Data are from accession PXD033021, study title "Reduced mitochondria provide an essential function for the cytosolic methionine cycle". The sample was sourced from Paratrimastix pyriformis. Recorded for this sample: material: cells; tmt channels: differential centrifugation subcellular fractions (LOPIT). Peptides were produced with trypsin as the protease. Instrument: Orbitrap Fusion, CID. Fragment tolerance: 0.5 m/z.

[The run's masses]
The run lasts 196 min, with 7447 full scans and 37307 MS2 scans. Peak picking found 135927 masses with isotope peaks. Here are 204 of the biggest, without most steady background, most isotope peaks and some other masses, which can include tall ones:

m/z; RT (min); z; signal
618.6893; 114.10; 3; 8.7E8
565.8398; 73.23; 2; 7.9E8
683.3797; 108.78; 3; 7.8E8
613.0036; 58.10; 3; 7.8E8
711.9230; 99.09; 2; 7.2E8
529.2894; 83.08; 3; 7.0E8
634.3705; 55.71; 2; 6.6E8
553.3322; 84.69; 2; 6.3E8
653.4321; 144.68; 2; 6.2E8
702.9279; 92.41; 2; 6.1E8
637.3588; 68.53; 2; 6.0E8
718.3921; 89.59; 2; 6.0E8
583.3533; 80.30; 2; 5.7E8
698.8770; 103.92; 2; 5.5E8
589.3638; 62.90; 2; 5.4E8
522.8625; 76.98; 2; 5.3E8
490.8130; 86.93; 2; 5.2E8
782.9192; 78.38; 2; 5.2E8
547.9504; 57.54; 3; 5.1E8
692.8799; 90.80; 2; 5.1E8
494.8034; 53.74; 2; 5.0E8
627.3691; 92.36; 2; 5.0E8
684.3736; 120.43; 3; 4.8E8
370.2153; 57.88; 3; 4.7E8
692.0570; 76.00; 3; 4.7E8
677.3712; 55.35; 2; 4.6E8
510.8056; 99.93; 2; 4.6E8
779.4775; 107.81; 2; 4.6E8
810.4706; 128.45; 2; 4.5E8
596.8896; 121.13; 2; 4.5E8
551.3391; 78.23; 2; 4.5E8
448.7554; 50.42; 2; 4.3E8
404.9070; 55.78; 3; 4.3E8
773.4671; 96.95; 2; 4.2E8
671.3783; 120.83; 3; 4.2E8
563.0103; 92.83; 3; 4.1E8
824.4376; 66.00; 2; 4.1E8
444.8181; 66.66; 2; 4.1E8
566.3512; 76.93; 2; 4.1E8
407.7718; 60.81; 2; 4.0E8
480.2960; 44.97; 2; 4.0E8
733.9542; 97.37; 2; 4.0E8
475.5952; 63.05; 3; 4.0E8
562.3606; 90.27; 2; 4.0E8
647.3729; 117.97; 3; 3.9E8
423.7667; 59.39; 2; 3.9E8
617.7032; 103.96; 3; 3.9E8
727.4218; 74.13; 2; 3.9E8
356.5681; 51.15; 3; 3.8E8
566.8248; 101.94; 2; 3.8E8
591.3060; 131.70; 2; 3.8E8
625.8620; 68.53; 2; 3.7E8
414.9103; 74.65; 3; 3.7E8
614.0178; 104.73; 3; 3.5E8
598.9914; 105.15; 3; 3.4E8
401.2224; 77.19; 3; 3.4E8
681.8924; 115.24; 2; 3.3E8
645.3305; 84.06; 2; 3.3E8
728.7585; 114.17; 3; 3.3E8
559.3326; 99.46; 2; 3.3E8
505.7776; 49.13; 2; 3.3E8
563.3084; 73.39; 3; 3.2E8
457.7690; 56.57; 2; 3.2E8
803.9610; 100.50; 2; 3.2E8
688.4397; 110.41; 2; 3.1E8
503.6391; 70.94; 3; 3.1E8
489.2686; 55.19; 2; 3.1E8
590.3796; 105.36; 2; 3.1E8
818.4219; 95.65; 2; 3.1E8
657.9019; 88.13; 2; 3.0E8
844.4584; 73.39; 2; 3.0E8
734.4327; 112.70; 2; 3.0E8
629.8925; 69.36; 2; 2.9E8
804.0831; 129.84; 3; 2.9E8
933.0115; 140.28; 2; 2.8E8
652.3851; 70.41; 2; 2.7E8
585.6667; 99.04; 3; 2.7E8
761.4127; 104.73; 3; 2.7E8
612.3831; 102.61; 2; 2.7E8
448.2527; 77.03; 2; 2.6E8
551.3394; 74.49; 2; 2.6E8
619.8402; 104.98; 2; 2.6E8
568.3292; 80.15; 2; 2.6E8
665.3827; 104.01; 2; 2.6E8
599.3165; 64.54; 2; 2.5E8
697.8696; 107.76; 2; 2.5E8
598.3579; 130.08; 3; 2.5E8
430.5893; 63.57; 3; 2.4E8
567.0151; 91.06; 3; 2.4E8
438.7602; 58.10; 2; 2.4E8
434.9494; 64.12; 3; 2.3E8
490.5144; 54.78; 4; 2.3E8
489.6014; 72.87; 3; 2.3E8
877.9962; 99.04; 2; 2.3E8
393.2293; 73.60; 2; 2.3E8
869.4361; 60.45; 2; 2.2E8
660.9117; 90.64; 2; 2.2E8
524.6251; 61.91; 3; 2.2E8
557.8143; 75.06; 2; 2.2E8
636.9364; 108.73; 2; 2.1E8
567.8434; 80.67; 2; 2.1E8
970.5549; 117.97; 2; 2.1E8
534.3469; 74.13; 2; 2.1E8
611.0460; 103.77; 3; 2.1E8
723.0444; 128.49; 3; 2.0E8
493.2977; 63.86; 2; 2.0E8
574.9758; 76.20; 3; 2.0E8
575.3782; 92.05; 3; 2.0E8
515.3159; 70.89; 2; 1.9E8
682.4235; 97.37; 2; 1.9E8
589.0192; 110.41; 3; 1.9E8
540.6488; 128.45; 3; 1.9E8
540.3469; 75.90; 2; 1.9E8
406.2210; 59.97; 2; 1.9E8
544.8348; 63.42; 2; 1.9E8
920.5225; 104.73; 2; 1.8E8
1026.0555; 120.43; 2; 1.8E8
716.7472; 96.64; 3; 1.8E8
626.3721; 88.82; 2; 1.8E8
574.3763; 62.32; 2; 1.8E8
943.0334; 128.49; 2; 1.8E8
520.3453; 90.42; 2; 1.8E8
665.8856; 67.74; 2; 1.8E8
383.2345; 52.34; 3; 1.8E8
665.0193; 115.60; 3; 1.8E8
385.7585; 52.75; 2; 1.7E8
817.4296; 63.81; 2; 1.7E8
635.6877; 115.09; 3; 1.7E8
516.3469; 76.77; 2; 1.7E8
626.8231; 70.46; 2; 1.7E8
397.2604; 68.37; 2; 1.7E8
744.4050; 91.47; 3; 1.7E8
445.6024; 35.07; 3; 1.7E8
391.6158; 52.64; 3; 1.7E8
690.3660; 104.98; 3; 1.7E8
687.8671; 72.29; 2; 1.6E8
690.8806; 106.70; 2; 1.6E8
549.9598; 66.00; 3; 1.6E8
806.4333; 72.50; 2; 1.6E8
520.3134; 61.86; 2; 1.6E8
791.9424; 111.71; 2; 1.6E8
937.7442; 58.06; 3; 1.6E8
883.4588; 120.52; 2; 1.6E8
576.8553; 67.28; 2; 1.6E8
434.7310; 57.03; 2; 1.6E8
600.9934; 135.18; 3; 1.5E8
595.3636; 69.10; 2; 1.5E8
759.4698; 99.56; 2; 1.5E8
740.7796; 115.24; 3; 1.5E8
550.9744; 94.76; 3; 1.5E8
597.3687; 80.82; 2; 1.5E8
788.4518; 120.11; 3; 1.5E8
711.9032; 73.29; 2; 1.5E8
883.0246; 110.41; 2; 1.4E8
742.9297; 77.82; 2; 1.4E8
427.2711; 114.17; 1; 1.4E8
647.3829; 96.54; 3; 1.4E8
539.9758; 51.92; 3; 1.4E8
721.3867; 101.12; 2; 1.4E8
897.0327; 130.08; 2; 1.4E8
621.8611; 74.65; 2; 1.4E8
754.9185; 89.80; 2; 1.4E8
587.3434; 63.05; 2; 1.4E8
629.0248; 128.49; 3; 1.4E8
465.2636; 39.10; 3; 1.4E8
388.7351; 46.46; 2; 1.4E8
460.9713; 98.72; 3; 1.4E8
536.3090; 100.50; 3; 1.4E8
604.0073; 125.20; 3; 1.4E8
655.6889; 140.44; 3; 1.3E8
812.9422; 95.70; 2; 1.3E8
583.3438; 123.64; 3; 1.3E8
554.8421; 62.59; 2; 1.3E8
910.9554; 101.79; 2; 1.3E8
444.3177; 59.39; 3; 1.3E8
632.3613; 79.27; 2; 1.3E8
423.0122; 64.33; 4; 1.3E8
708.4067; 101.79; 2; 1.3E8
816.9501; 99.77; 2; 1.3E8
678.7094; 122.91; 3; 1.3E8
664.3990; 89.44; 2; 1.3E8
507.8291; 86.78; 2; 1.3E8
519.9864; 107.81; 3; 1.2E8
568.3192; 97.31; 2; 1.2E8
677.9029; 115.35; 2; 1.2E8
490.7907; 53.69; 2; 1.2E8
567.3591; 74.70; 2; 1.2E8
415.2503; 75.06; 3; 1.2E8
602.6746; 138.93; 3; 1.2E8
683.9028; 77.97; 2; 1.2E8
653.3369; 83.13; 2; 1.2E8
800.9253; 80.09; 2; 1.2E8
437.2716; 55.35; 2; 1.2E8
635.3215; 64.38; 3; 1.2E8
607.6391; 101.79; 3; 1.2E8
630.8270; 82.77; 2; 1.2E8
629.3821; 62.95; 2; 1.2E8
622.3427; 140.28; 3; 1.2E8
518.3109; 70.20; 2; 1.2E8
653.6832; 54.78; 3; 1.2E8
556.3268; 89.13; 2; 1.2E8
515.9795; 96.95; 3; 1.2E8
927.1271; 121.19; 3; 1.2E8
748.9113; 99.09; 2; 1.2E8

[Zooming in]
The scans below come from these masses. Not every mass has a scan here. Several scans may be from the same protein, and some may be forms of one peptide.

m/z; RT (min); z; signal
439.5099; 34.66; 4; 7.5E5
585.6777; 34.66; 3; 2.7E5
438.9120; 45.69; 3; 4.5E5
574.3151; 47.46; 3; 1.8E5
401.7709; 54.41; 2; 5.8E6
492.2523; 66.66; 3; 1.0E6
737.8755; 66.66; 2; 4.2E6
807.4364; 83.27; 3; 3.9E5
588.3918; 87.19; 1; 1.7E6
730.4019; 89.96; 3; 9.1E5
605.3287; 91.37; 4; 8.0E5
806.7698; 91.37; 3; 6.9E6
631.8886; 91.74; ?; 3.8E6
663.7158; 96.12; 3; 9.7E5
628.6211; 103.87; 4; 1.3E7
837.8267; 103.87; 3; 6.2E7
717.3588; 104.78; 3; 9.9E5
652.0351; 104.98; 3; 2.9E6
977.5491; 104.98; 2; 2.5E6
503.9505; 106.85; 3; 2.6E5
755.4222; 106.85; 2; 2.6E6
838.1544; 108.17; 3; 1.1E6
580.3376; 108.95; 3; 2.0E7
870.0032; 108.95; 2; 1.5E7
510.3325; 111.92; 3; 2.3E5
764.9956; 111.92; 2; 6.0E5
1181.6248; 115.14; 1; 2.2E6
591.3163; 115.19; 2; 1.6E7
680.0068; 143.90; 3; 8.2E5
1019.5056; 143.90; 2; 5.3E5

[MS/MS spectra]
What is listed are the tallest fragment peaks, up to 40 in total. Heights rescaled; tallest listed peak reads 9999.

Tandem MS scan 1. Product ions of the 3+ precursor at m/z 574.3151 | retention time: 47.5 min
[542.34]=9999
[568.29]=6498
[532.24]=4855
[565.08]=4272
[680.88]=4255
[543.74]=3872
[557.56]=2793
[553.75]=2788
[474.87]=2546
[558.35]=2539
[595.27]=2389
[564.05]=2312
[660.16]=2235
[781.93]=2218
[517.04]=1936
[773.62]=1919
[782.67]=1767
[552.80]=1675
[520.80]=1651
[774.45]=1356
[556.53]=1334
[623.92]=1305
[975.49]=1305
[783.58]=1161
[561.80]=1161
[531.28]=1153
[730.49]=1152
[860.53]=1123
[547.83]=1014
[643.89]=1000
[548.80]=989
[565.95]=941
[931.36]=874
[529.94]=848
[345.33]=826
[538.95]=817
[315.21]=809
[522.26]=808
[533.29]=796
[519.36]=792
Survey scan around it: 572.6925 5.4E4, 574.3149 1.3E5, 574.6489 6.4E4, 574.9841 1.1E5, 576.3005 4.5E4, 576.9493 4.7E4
Interpreted peaks:
| m/z | ion |
|---|---|
| 532.24 | y5 |
| 660.16 | y6 |
| 860.53 | y8 |
| 595.27 | b9(2+) |
| 623.92 | b10(2+) |
| 680.88 | b11(2+) |
| 730.49 | b12(2+) |
| 522.26 | b8-H2O(2+) |
| 531.28 | b8(2+) or b2-H2O |
| 568.29 | p-H2O(3+) |
| 533.29 | y5 13C |
Interpretation: (tmt)-RYPAGSSLQGNVSR (0.99)
From: TBC1 domain family member 31 (PAPYR_2351, A0ABQ8UQ72)

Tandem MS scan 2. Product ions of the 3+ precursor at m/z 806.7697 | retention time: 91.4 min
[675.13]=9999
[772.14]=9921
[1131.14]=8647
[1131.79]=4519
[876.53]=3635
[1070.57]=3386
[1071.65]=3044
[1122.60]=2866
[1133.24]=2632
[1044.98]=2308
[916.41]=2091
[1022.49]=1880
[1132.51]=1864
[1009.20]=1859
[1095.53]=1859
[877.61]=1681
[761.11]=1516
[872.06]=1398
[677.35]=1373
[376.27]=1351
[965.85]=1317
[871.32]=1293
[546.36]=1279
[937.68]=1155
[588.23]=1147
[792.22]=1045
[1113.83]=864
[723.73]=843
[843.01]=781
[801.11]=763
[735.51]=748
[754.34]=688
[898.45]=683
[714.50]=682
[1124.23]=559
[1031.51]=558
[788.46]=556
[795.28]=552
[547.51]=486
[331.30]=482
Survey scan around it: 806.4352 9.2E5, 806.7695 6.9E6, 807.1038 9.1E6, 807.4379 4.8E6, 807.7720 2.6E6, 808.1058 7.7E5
Interpreted peaks:
| m/z | ion |
|---|---|
| 376.27 | y1 |
| 546.36 | y3 |
| 677.35 | y4 |
| 876.53 | y6 |
| 675.13 | y8(2+) |
| 761.11 | y10(2+) |
| 916.41 | y12(2+) |
| 1009.20 | y14(2+) |
| 1044.98 | y15(2+) |
| 331.30 | b1 |
| 588.23 | b4 |
| 735.51 | b5 |
| 898.45 | b6 |
| 1070.57 | b8 |
| 714.50 | b9(2+) |
| 772.14 | b10(2+) |
| 871.32 | b12(2+) |
| 965.85 | b14(2+) |
| 1022.49 | b15(2+) |
| 788.46 | y5-NH3 |
| 547.51 | y3 13C |
| 877.61 | y6 13C |
Interpretation: (tmt)-TAGEFYGDK(tmt)DAQMGIK(tmt) (0.99)
From: Calnexin 1 (PAPYR_8154, A0ABQ8UFE8)

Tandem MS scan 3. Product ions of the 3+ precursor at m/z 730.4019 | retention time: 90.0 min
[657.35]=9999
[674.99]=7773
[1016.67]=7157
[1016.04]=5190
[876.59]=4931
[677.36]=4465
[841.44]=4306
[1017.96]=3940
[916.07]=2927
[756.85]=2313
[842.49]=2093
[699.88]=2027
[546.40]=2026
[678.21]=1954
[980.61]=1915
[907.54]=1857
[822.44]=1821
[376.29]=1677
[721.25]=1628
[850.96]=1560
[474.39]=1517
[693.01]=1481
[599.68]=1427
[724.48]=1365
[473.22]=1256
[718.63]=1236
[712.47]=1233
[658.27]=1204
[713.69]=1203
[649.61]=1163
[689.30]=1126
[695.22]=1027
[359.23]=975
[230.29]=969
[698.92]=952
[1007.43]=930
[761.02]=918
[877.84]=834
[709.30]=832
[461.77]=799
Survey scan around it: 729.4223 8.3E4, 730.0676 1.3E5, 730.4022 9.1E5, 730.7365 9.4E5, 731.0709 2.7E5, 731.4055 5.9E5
Compared with scan 2, this peptide measures about 229.10 Da lighter. Recurring here: that scan's y1, y3, y4, y6, y8(2+), y10(2+) and y12(2+). Shifted by that mass, divided by the ion's charge: scan 2's b4 to 359.23 (b1 here), b8 to 841.44 (b5 here), b10(2+) to 657.35 (b7(2+) here), b12(2+) to 756.85 (b9(2+) here), b14(2+) to 850.96 (b11(2+) here).
Interpreted peaks:
| m/z | ion |
|---|---|
| 376.29 | y1 |
| 546.40 | y3 |
| 677.36 | y4 |
| 876.59 | y6 |
| 674.99 | y8(2+) |
| 761.02 | y10(2+) |
| 916.07 | y12(2+) |
| 359.23 | b1 |
| 841.44 | b5 |
| 657.35 | b7(2+) |
| 693.01 | b8(2+) |
| 756.85 | b9(2+) |
| 822.44 | b10(2+) |
| 850.96 | b11(2+) |
| 724.48 | p-H2O(3+) |
| 678.21 | y4 13C |
Interpretation: (tmt)-EFYGDK(tmt)DAQMGIK(tmt) (0.99)
From: Calnexin 1 (PAPYR_8154, A0ABQ8UFE8)

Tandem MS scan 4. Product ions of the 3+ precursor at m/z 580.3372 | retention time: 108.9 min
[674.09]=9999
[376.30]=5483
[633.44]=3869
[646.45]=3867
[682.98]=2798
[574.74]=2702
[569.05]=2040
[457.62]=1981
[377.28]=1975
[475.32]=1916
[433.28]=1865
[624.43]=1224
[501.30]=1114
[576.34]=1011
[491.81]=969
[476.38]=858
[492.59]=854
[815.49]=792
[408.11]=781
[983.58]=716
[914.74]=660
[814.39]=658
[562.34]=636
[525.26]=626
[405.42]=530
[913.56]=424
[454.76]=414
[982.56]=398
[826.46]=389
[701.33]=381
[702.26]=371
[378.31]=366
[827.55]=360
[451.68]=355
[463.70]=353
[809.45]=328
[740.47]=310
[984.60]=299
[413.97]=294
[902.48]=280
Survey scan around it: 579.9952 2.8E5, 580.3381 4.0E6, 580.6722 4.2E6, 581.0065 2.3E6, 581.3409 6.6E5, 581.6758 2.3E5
Interpreted peaks:
| m/z | ion |
|---|---|
| 376.30 | y1 |
| 475.32 | y2 |
| 826.46 | y5 |
| 413.97 | y5(2+) |
| 701.33 | b4 |
| 814.39 | b5 |
| 913.56 | b6 |
| 457.62 | b6(2+) |
| 809.45 | y5-NH3 |
| 982.56 | b7-H2O |
| 491.81 | b7-H2O(2+) |
| 576.34 | y3 or y8(2+) |
| 574.74 | p-H2O(3+) |
| 377.28 | y1 13C |
Interpretation: (tmt)-DQDLIVSYTVK(tmt) (0.98)
From: Calnexin 1 (PAPYR_8154, A0ABQ8UFE8)

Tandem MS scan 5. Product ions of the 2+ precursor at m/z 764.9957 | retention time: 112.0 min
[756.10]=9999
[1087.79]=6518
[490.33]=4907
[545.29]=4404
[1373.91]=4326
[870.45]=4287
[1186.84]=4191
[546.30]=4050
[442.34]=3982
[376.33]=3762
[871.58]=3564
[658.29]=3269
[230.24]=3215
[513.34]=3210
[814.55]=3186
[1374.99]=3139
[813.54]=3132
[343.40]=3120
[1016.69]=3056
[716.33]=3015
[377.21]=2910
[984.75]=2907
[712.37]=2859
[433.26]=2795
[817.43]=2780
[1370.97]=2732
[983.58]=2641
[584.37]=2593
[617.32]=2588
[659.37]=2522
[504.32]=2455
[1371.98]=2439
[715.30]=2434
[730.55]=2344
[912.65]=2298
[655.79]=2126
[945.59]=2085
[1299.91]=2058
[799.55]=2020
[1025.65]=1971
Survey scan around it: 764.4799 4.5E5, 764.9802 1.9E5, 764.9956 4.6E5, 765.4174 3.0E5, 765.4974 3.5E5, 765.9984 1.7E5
Interpreted peaks:
| m/z | ion |
|---|---|
| 376.33 | y1 |
| 504.32 | y2 |
| 617.32 | y3 |
| 730.55 | y4 |
| 817.43 | y5 |
| 945.59 | y6 |
| 1016.69 | y7 |
| 1087.79 | y8 |
| 1186.84 | y9 |
| 343.40 | b1 |
| 442.34 | b2 |
| 513.34 | b3 |
| 584.37 | b4 |
| 712.37 | b5 |
| 799.55 | b6 |
| 912.65 | b7 |
| 1025.65 | b8 |
| 756.10 | p-H2O(2+) |
Interpretation: (tmt)-LVAAQSLLQK(tmt) (0.99)
From: Cytoplasmic dynein 2 heavy chain 1 (PAPYR_7168, A0ABQ8UDJ7)

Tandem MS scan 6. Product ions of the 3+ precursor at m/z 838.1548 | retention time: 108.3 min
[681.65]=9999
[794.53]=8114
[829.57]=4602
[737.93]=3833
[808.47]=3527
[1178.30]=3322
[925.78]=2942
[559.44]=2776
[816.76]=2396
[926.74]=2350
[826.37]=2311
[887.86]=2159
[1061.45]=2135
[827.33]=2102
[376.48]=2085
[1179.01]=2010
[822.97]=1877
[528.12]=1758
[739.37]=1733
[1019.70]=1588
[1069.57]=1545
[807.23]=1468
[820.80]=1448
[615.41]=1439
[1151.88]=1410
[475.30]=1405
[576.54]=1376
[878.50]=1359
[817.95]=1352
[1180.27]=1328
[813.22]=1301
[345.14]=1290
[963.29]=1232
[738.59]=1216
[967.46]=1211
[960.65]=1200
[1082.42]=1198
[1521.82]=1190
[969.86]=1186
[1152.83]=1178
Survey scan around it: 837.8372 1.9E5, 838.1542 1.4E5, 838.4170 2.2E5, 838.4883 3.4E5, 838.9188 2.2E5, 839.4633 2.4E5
Against scan 4, the neutral mass is about 773.45 Da heavier. The peaks in common include scan 4's y1, y2 and y5.
Interpreted peaks:
| m/z | ion |
|---|---|
| 376.48 | y1 |
| 475.30 | y2 |
| 576.54 | y3 |
| 739.37 | y4 |
| 826.37 | y5 |
| 925.78 | y6 |
| 1151.88 | y8 |
| 681.65 | b8(2+) |
| 737.93 | b9(2+) |
| 794.53 | b10(2+) |
| 887.86 | b12(2+) |
| 1019.70 | b14(2+) |
| 1069.57 | b15(2+) |
| 559.44 | b6(2+) or y3-NH3 |
| 1152.83 | y8 13C |
Interpretation: (tmt)-TISNK(tmt)DQ(deam)DLIVSYTVK(tmt) (0.65); (tmt)-TISN(deam)K(tmt)DQDLIVSYTVK(tmt) (0.25)
Positional isomers that this scan does not fully resolve.
From: Calnexin 1 (PAPYR_8154, A0ABQ8UFE8)

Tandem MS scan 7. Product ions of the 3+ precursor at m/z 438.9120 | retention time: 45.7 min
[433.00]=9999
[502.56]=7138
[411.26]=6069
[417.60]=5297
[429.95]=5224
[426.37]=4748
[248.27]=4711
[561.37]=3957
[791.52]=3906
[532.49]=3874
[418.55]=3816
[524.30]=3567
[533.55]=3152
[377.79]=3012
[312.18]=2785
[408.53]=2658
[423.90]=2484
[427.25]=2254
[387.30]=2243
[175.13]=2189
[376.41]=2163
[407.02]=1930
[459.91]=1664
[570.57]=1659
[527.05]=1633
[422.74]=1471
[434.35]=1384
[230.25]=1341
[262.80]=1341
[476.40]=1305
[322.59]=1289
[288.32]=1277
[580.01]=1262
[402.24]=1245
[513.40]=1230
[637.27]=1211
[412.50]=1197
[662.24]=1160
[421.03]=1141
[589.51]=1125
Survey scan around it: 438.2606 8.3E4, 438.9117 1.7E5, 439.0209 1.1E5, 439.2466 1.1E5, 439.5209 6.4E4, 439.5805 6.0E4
Interpreted peaks:
| m/z | ion |
|---|---|
| 175.13 | y1 |
| 312.18 | y2 |
| 411.26 | y3 |
| 524.30 | y4 |
| 262.80 | y4(2+) |
| 377.79 | y6(2+) |
| 561.37 | b3 |
| 662.24 | b4 |
| 791.52 | b5 |
| 502.56 | b7(2+) |
| 387.30 | b5-H2O(2+) |
| 433.00 | p-H2O(3+) |
Interpretation: (tmt)-TTETELVHR (0.99)
From: TBC1 domain family member 31 (PAPYR_2351, A0ABQ8UQ72)

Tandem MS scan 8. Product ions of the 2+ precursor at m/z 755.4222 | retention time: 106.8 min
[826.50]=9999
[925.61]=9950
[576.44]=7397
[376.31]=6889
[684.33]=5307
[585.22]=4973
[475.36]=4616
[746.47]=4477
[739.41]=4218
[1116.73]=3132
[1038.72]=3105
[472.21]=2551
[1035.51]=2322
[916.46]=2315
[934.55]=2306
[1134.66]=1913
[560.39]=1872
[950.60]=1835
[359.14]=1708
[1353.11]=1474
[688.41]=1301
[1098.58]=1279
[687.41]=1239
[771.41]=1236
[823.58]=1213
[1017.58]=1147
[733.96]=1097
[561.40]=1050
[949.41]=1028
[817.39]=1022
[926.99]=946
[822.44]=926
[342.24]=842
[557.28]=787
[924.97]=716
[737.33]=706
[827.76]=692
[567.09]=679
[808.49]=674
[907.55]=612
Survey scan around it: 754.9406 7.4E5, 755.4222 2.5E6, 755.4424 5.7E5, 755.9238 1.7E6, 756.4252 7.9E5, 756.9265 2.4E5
Relative to scan 4, this peptide measures about 229.16 Da lighter. The peaks in common include that scan's y1, y2 and y5. Shifted by that mass: scan 4's b4 to 472.21, b5 to 585.22, b6 to 684.33.
Interpreted peaks:
| m/z | ion |
|---|---|
| 376.31 | y1 |
| 475.36 | y2 |
| 576.44 | y3 |
| 739.41 | y4 |
| 826.50 | y5 |
| 925.61 | y6 |
| 1038.72 | y7 |
| 359.14 | b3 |
| 472.21 | b4 |
| 585.22 | b5 |
| 684.33 | b6 |
| 771.41 | b7 |
| 934.55 | b8 |
| 1035.51 | b9 |
| 1134.66 | b10 |
| 808.49 | y5-H2O |
| 907.55 | y6-H2O |
| 342.24 | b3-NH3 |
| 916.46 | b8-H2O |
| 1017.58 | b9-H2O |
| 557.28 | a5 |
| 746.47 | p-H2O(2+) |
Interpretation: DQDLIVSYTVK(tmt) (0.99)
From: Calnexin 1 (PAPYR_8154, A0ABQ8UFE8)

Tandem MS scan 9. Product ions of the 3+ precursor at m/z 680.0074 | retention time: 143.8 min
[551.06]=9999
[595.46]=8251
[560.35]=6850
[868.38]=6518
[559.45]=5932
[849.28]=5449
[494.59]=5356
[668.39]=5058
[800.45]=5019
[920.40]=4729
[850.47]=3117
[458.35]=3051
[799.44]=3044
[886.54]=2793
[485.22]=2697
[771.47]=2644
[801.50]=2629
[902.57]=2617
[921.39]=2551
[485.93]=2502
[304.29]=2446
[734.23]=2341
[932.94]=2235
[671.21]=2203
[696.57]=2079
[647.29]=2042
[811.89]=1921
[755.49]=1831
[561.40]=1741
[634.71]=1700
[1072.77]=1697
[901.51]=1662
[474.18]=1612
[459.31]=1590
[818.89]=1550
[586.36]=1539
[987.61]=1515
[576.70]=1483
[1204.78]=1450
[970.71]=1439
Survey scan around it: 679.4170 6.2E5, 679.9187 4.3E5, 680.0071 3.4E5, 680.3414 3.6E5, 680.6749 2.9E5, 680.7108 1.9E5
Interpreted peaks:
| m/z | ion |
|---|---|
| 304.29 | y2 |
| 647.29 | y5 |
| 734.23 | y6 |
| 849.28 | y7 |
| 920.40 | y8 |
| 576.70 | y10(2+) |
| 755.49 | b5 |
| 886.54 | b6 |
| 987.61 | b7 |
| 595.46 | b9(2+) |
| 696.57 | b11(2+) |
| 818.89 | b13(2+) |
| 868.38 | b14(2+) |
| 932.94 | b15(2+) |
| 551.06 | b8-H2O(2+) |
| 586.36 | b9-H2O(2+) |
| 850.47 | y7 13C |
| 921.39 | y8 13C |
Interpretation: (tmt)-LILDAMTMADSDEVER (0.99)
From: GNAT family N-acetyltransferase (PAPYR_4013, A0ABQ8UL56)

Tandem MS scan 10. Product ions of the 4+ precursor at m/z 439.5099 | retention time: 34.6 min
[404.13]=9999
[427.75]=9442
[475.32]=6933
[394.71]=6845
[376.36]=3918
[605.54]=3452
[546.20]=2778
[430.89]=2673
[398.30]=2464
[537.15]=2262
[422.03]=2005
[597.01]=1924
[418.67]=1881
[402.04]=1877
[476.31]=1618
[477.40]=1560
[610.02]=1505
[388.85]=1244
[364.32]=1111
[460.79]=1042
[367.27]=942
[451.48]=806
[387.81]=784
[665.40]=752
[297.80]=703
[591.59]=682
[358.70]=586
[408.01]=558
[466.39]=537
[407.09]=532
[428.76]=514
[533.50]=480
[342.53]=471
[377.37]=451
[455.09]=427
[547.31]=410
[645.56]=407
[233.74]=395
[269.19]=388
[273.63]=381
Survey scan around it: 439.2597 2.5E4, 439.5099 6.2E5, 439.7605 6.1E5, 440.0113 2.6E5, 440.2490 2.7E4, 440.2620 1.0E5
Interpreted peaks:
| m/z | ion |
|---|---|
| 376.36 | y1 |
| 475.32 | y2 |
| 364.32 | y8(3+) |
| 610.02 | y10(2+) |
| 645.56 | y11(2+) |
| 430.89 | y11(3+) |
| 367.27 | b1 |
| 466.39 | b2 |
| 233.74 | b2(2+) |
| 269.19 | b3(2+) |
| 297.80 | b4(2+) |
| 402.04 | b6(2+) |
| 451.48 | b7(2+) |
| 605.54 | b10(2+) |
| 404.13 | b10(3+) |
| 460.79 | b12(3+) |
| 427.75 | y6(2+) or b11(3+) |
| 546.20 | y3 or y8(2+) |
| 377.37 | y1 13C |
| 476.31 | y2 13C |
Interpretation: (tmt)-HVAGAHVGNHAVK(tmt) (0.99)
From: Cathepsin B5 cysteine protease (PAPYR_2296, A0ABQ8UQ22)

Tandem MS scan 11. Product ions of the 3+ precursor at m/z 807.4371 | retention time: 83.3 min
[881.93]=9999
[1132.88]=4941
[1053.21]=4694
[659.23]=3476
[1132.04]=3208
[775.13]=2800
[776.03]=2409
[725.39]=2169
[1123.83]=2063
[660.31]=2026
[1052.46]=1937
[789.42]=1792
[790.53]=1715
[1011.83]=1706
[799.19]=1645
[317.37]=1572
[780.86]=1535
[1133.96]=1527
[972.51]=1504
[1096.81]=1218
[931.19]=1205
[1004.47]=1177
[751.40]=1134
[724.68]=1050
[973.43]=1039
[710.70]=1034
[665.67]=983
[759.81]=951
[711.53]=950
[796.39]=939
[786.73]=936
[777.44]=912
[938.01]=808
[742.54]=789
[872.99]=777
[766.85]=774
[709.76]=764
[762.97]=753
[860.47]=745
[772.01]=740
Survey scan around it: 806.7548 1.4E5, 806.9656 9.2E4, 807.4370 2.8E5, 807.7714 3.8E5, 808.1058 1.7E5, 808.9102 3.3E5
Interpreted peaks:
| m/z | ion |
|---|---|
| 317.37 | y3 |
| 659.23 | y6 |
| 972.51 | y9 |
| 665.67 | y10(2+) |
| 780.86 | y13(2+) |
| 789.42 | b6 |
| 860.47 | b7 |
| 1004.47 | b9 |
| 725.39 | b11(2+) |
| 881.93 | b14(2+) |
| 931.19 | b15(2+) |
| 1052.46 | b17(2+) |
| 1123.83 | b19(2+) |
| 772.01 | y13-H2O(2+) |
| 973.43 | y9 13C |
Interpretation: (tmt)-GIFGNAASGSK(tmt)PTDVQDAAR (0.90)
From: Charged multivesicular body protein 3 (PAPYR_1902, A0ABQ8UUL9)

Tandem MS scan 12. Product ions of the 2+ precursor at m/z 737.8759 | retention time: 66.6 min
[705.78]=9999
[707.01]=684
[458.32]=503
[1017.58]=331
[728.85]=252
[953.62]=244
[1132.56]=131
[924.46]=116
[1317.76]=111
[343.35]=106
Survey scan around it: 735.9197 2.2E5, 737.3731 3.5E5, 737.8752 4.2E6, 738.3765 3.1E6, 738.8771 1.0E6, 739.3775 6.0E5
Interpreted peaks:
| m/z | ion |
|---|---|
| 1017.58 | y7 |
| 1132.56 | y8 |
| 343.35 | b1 |
| 458.32 | b2 |
| 728.85 | p-H2O(2+) |
Interpretation: (tmt)-IDC(cam)GGGYM(ox)K(tmt) (0.90)
From: Calnexin 1 (PAPYR_8154, A0ABQ8UFE8)

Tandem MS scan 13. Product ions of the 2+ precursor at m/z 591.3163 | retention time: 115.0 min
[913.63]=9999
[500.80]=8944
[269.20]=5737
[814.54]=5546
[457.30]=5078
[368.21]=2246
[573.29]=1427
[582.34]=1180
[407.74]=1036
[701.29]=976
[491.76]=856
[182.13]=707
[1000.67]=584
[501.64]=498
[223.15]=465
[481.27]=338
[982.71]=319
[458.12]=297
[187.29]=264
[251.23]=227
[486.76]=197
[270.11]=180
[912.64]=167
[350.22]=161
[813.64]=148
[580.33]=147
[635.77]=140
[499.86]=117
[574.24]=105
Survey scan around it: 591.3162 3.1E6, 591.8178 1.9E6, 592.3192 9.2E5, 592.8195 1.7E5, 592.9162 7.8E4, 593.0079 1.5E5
Relative to scan 4, the neutral mass is about 557.37 Da lighter. Recurring here: scan 4's b4, b5 and b6. Moved by the same mass: that scan's y5 to 269.20 (y2 here).
Interpreted peaks:
| m/z | ion |
|---|---|
| 182.13 | y1 |
| 269.20 | y2 |
| 368.21 | y3 |
| 481.27 | y4 |
| 701.29 | b4 |
| 814.54 | b5 |
| 913.63 | b6 |
| 1000.67 | b7 |
| 251.23 | y2-H2O |
| 350.22 | y3-H2O |
| 982.71 | b7-H2O |
| 582.34 | p-H2O(2+) |
Interpretation: (tmt)-DQDLIVSY (0.99)
From: Calnexin 1 (PAPYR_8154, A0ABQ8UFE8)

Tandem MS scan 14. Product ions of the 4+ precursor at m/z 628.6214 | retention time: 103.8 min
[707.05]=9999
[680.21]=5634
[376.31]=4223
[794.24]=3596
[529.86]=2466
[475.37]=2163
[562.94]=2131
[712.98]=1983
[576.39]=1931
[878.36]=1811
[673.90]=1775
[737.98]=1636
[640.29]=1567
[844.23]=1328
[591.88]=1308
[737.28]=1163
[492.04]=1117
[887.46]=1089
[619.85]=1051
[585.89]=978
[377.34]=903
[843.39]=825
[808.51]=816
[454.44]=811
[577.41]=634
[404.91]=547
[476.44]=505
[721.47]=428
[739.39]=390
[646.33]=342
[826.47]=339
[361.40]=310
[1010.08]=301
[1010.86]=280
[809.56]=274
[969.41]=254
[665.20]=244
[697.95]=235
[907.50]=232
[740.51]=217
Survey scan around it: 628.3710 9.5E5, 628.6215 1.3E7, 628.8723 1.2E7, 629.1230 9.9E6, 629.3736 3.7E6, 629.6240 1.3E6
Compared with scan 4, this peptide measures about 772.47 Da heavier. Recurring here: that scan's y1, y2 and y5. Moved by the same mass, divided by the ion's charge: that scan's b6(2+) to 843.39 (b11(2+) here).
Interpreted peaks:
| m/z | ion |
|---|---|
| 376.31 | y1 |
| 475.37 | y2 |
| 739.39 | y4 |
| 826.47 | y5 |
| 697.95 | y10(2+) |
| 737.28 | b9(2+) |
| 794.24 | b10(2+) |
| 843.39 | b11(2+) |
| 887.46 | b12(2+) |
| 721.47 | y4-H2O |
| 808.51 | y5-H2O |
| 907.50 | y6-H2O |
| 1010.08 | b14-H2O(2+) |
| 576.39 | y3 or y8(2+) |
| 377.34 | y1 13C |
| 476.44 | y2 13C |
| 740.51 | y4 13C |
Interpretation: (tmt)-TISNK(tmt)DQDLIVSYTVK(tmt) (0.99)
From: Calnexin 1 (PAPYR_8154, A0ABQ8UFE8)

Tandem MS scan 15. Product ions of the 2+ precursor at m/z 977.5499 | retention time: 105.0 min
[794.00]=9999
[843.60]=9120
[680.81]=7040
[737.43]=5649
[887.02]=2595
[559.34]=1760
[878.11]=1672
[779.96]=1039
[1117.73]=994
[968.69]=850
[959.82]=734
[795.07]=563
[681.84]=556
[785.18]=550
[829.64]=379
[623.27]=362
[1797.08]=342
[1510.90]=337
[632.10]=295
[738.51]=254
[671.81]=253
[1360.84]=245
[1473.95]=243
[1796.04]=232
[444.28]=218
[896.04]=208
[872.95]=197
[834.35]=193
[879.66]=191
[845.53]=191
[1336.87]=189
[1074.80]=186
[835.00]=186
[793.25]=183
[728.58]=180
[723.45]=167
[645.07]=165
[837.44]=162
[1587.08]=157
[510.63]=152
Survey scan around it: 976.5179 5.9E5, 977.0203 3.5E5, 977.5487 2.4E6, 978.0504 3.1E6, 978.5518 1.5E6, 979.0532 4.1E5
Compared with scan 14, this peptide measures about 557.37 Da lighter. The peaks in common include scan 14's b9(2+), b10(2+), b11(2+) and b12(2+).
Interpreted peaks:
| m/z | ion |
|---|---|
| 1510.90 | y11 |
| 444.28 | b2 |
| 1117.73 | b6 |
| 559.34 | b6(2+) |
| 1360.84 | b8 |
| 680.81 | b8(2+) |
| 1473.95 | b9 |
| 737.43 | b9(2+) |
| 1587.08 | b10 |
| 794.00 | b10(2+) |
| 843.60 | b11(2+) |
| 887.02 | b12(2+) |
| 785.18 | b10-H2O(2+) |
| 878.11 | b12-H2O(2+) |
| 968.69 | p-H2O(2+) |
Interpretation: (tmt)-TISNK(tmt)DQDLIVSY (0.99)
From: Calnexin 1 (PAPYR_8154, A0ABQ8UFE8)

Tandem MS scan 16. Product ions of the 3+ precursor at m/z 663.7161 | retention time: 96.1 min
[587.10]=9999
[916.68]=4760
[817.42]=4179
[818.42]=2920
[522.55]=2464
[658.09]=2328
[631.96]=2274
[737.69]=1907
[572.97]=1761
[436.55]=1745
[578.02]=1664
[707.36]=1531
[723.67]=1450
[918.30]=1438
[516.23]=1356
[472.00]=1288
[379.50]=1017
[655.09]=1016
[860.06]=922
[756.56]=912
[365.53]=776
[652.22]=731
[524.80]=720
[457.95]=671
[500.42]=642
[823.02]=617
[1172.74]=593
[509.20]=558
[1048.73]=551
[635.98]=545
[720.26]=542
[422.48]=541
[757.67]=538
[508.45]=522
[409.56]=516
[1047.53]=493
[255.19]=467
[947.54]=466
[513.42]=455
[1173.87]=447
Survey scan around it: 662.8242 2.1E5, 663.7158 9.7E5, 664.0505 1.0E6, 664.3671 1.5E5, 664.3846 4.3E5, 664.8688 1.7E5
Interpreted peaks:
| m/z | ion |
|---|---|
| 516.23 | y4 |
| 720.26 | y6 |
| 817.42 | y7 |
| 409.56 | y7(2+) |
| 1047.53 | y9 |
| 379.50 | b3(2+) |
| 436.55 | b4(2+) |
| 472.00 | b5(2+) |
| 522.55 | b6(2+) |
| 1172.74 | b7 |
| 587.10 | b7(2+) |
| 737.69 | b10(2+) |
| 255.19 | y2-NH3 |
| 578.02 | b7-H2O(2+) |
| 655.09 | b9-H2O(2+) |
| 658.09 | p-H2O(3+) |
| 1173.87 | b7 13C |
Interpretation: (tmt)-K(tmt)GINATEPGFPFPR (0.99)
From: TBC1 domain family member 31 (PAPYR_2351, A0ABQ8UQ72)

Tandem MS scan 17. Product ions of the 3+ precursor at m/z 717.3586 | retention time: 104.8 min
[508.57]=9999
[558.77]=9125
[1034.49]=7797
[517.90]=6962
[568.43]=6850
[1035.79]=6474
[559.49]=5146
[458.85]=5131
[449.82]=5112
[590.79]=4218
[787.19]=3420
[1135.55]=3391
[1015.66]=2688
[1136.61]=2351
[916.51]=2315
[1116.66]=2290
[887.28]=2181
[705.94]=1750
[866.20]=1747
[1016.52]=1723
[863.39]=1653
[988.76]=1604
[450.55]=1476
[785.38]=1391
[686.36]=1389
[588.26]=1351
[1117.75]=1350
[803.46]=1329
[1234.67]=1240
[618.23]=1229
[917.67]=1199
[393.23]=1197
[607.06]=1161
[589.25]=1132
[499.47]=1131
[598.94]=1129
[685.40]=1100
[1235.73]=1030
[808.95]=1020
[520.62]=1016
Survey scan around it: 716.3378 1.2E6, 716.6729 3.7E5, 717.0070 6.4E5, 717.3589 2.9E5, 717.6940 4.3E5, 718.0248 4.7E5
Interpreted peaks:
| m/z | ion |
|---|---|
| 866.20 | y7 |
| 1034.49 | y9 |
| 517.90 | y9(2+) |
| 1135.55 | y10 |
| 568.43 | y10(2+) |
| 1234.67 | y11 |
| 618.23 | y11(2+) |
| 803.46 | b5 |
| 916.51 | b6 |
| 458.85 | b6(2+) |
| 1015.66 | b7 |
| 1116.66 | b8 |
| 558.77 | b8(2+) |
| 808.95 | b13(2+) |
| 988.76 | b16(2+) |
| 685.40 | b4-NH3 |
| 785.38 | b5-H2O |
| 917.67 | b6 13C |
| 1016.52 | b7 13C |
| 1117.75 | b8 13C |
| 1136.61 | y10 13C |
| 1235.73 | y11 13C |
Interpretation: (tmt)-LAC(cam)QTLVTPAC(cam)DGMEVR (0.90)
From: 2Fe-2S ferredoxin (PAPYR_451, A0ABQ8UVQ9)

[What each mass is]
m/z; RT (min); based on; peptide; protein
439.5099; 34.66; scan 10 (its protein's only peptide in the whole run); (tmt)-HVAGAHVGNHAVK(tmt); Cathepsin B5 cysteine protease (A0ABQ8UQ22) (rests on one peptide)
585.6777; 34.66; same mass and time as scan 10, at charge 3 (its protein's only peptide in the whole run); (tmt)-HVAGAHVGNHAVK(tmt); Cathepsin B5 cysteine protease (A0ABQ8UQ22) (rests on one peptide)
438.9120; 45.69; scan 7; (tmt)-TTETELVHR; TBC1 domain family member 31 (A0ABQ8UQ72)
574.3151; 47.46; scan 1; (tmt)-RYPAGSSLQGNVSR; TBC1 domain family member 31 (A0ABQ8UQ72)
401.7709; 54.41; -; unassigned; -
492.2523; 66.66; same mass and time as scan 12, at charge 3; (tmt)-IDC(cam)GGGYM(ox)K(tmt); Calnexin 1 (A0ABQ8UFE8)
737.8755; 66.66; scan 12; (tmt)-IDC(cam)GGGYM(ox)K(tmt); Calnexin 1 (A0ABQ8UFE8)
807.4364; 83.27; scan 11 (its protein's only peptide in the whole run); (tmt)-GIFGNAASGSK(tmt)PTDVQDAAR; Charged multivesicular body protein 3 (A0ABQ8UUL9) (rests on one peptide)
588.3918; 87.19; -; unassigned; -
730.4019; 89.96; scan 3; (tmt)-EFYGDK(tmt)DAQMGIK(tmt); Calnexin 1 (A0ABQ8UFE8)
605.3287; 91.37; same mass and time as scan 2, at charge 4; (tmt)-TAGEFYGDK(tmt)DAQMGIK(tmt); Calnexin 1 (A0ABQ8UFE8)
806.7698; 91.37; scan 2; (tmt)-TAGEFYGDK(tmt)DAQMGIK(tmt); Calnexin 1 (A0ABQ8UFE8)
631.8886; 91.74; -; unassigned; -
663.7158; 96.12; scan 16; (tmt)-K(tmt)GINATEPGFPFPR; TBC1 domain family member 31 (A0ABQ8UQ72)
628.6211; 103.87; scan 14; (tmt)-TISNK(tmt)DQDLIVSYTVK(tmt); Calnexin 1 (A0ABQ8UFE8)
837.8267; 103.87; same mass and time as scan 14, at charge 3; (tmt)-TISNK(tmt)DQDLIVSYTVK(tmt); Calnexin 1 (A0ABQ8UFE8)
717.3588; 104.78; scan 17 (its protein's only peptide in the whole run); (tmt)-LAC(cam)QTLVTPAC(cam)DGMEVR; 2Fe-2S ferredoxin (A0ABQ8UVQ9) (rests on one peptide)
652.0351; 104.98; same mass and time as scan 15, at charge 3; (tmt)-TISNK(tmt)DQDLIVSY; Calnexin 1 (A0ABQ8UFE8)
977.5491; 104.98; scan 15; (tmt)-TISNK(tmt)DQDLIVSY; Calnexin 1 (A0ABQ8UFE8)
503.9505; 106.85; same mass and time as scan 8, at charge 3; DQDLIVSYTVK(tmt); Calnexin 1 (A0ABQ8UFE8)
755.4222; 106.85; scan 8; DQDLIVSYTVK(tmt); Calnexin 1 (A0ABQ8UFE8)
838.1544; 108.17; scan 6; (tmt)-TISNK(tmt)DQ(deam)DLIVSYTVK(tmt) (site uncertain); Calnexin 1 (A0ABQ8UFE8)
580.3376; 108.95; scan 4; (tmt)-DQDLIVSYTVK(tmt); Calnexin 1 (A0ABQ8UFE8)
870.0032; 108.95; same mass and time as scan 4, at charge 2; (tmt)-DQDLIVSYTVK(tmt); Calnexin 1 (A0ABQ8UFE8)
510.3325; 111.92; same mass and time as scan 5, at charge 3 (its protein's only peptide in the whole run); (tmt)-LVAAQSLLQK(tmt); Cytoplasmic dynein 2 heavy chain 1 (A0ABQ8UDJ7) (rests on one peptide)
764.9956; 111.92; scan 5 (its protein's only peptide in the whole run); (tmt)-LVAAQSLLQK(tmt); Cytoplasmic dynein 2 heavy chain 1 (A0ABQ8UDJ7) (rests on one peptide)
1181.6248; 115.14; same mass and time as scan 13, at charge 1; (tmt)-DQDLIVSY; Calnexin 1 (A0ABQ8UFE8)
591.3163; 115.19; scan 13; (tmt)-DQDLIVSY; Calnexin 1 (A0ABQ8UFE8)
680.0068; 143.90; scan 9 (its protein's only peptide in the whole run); (tmt)-LILDAMTMADSDEVER; GNAT family N-acetyltransferase (A0ABQ8UL56) (rests on one peptide)
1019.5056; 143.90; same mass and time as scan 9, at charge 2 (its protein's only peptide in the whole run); (tmt)-LILDAMTMADSDEVER; GNAT family N-acetyltransferase (A0ABQ8UL56) (rests on one peptide)

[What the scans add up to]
- Scans 1, 7 and 16: 3 peptides of TBC1 domain family member 31 (PAPYR_2351, A0ABQ8UQ72). These scans cover residues 2739-2747, 3775-3788 and 3821-3834 of its 5430 residues.
- Scans 2, 3, 4, 6, 8, 12, 13, 14 and 15: 7 peptides of Calnexin 1 (PAPYR_8154, A0ABQ8UFE8). These scans cover residues 90-105, 122-137 and 142-150 of its 877 residues.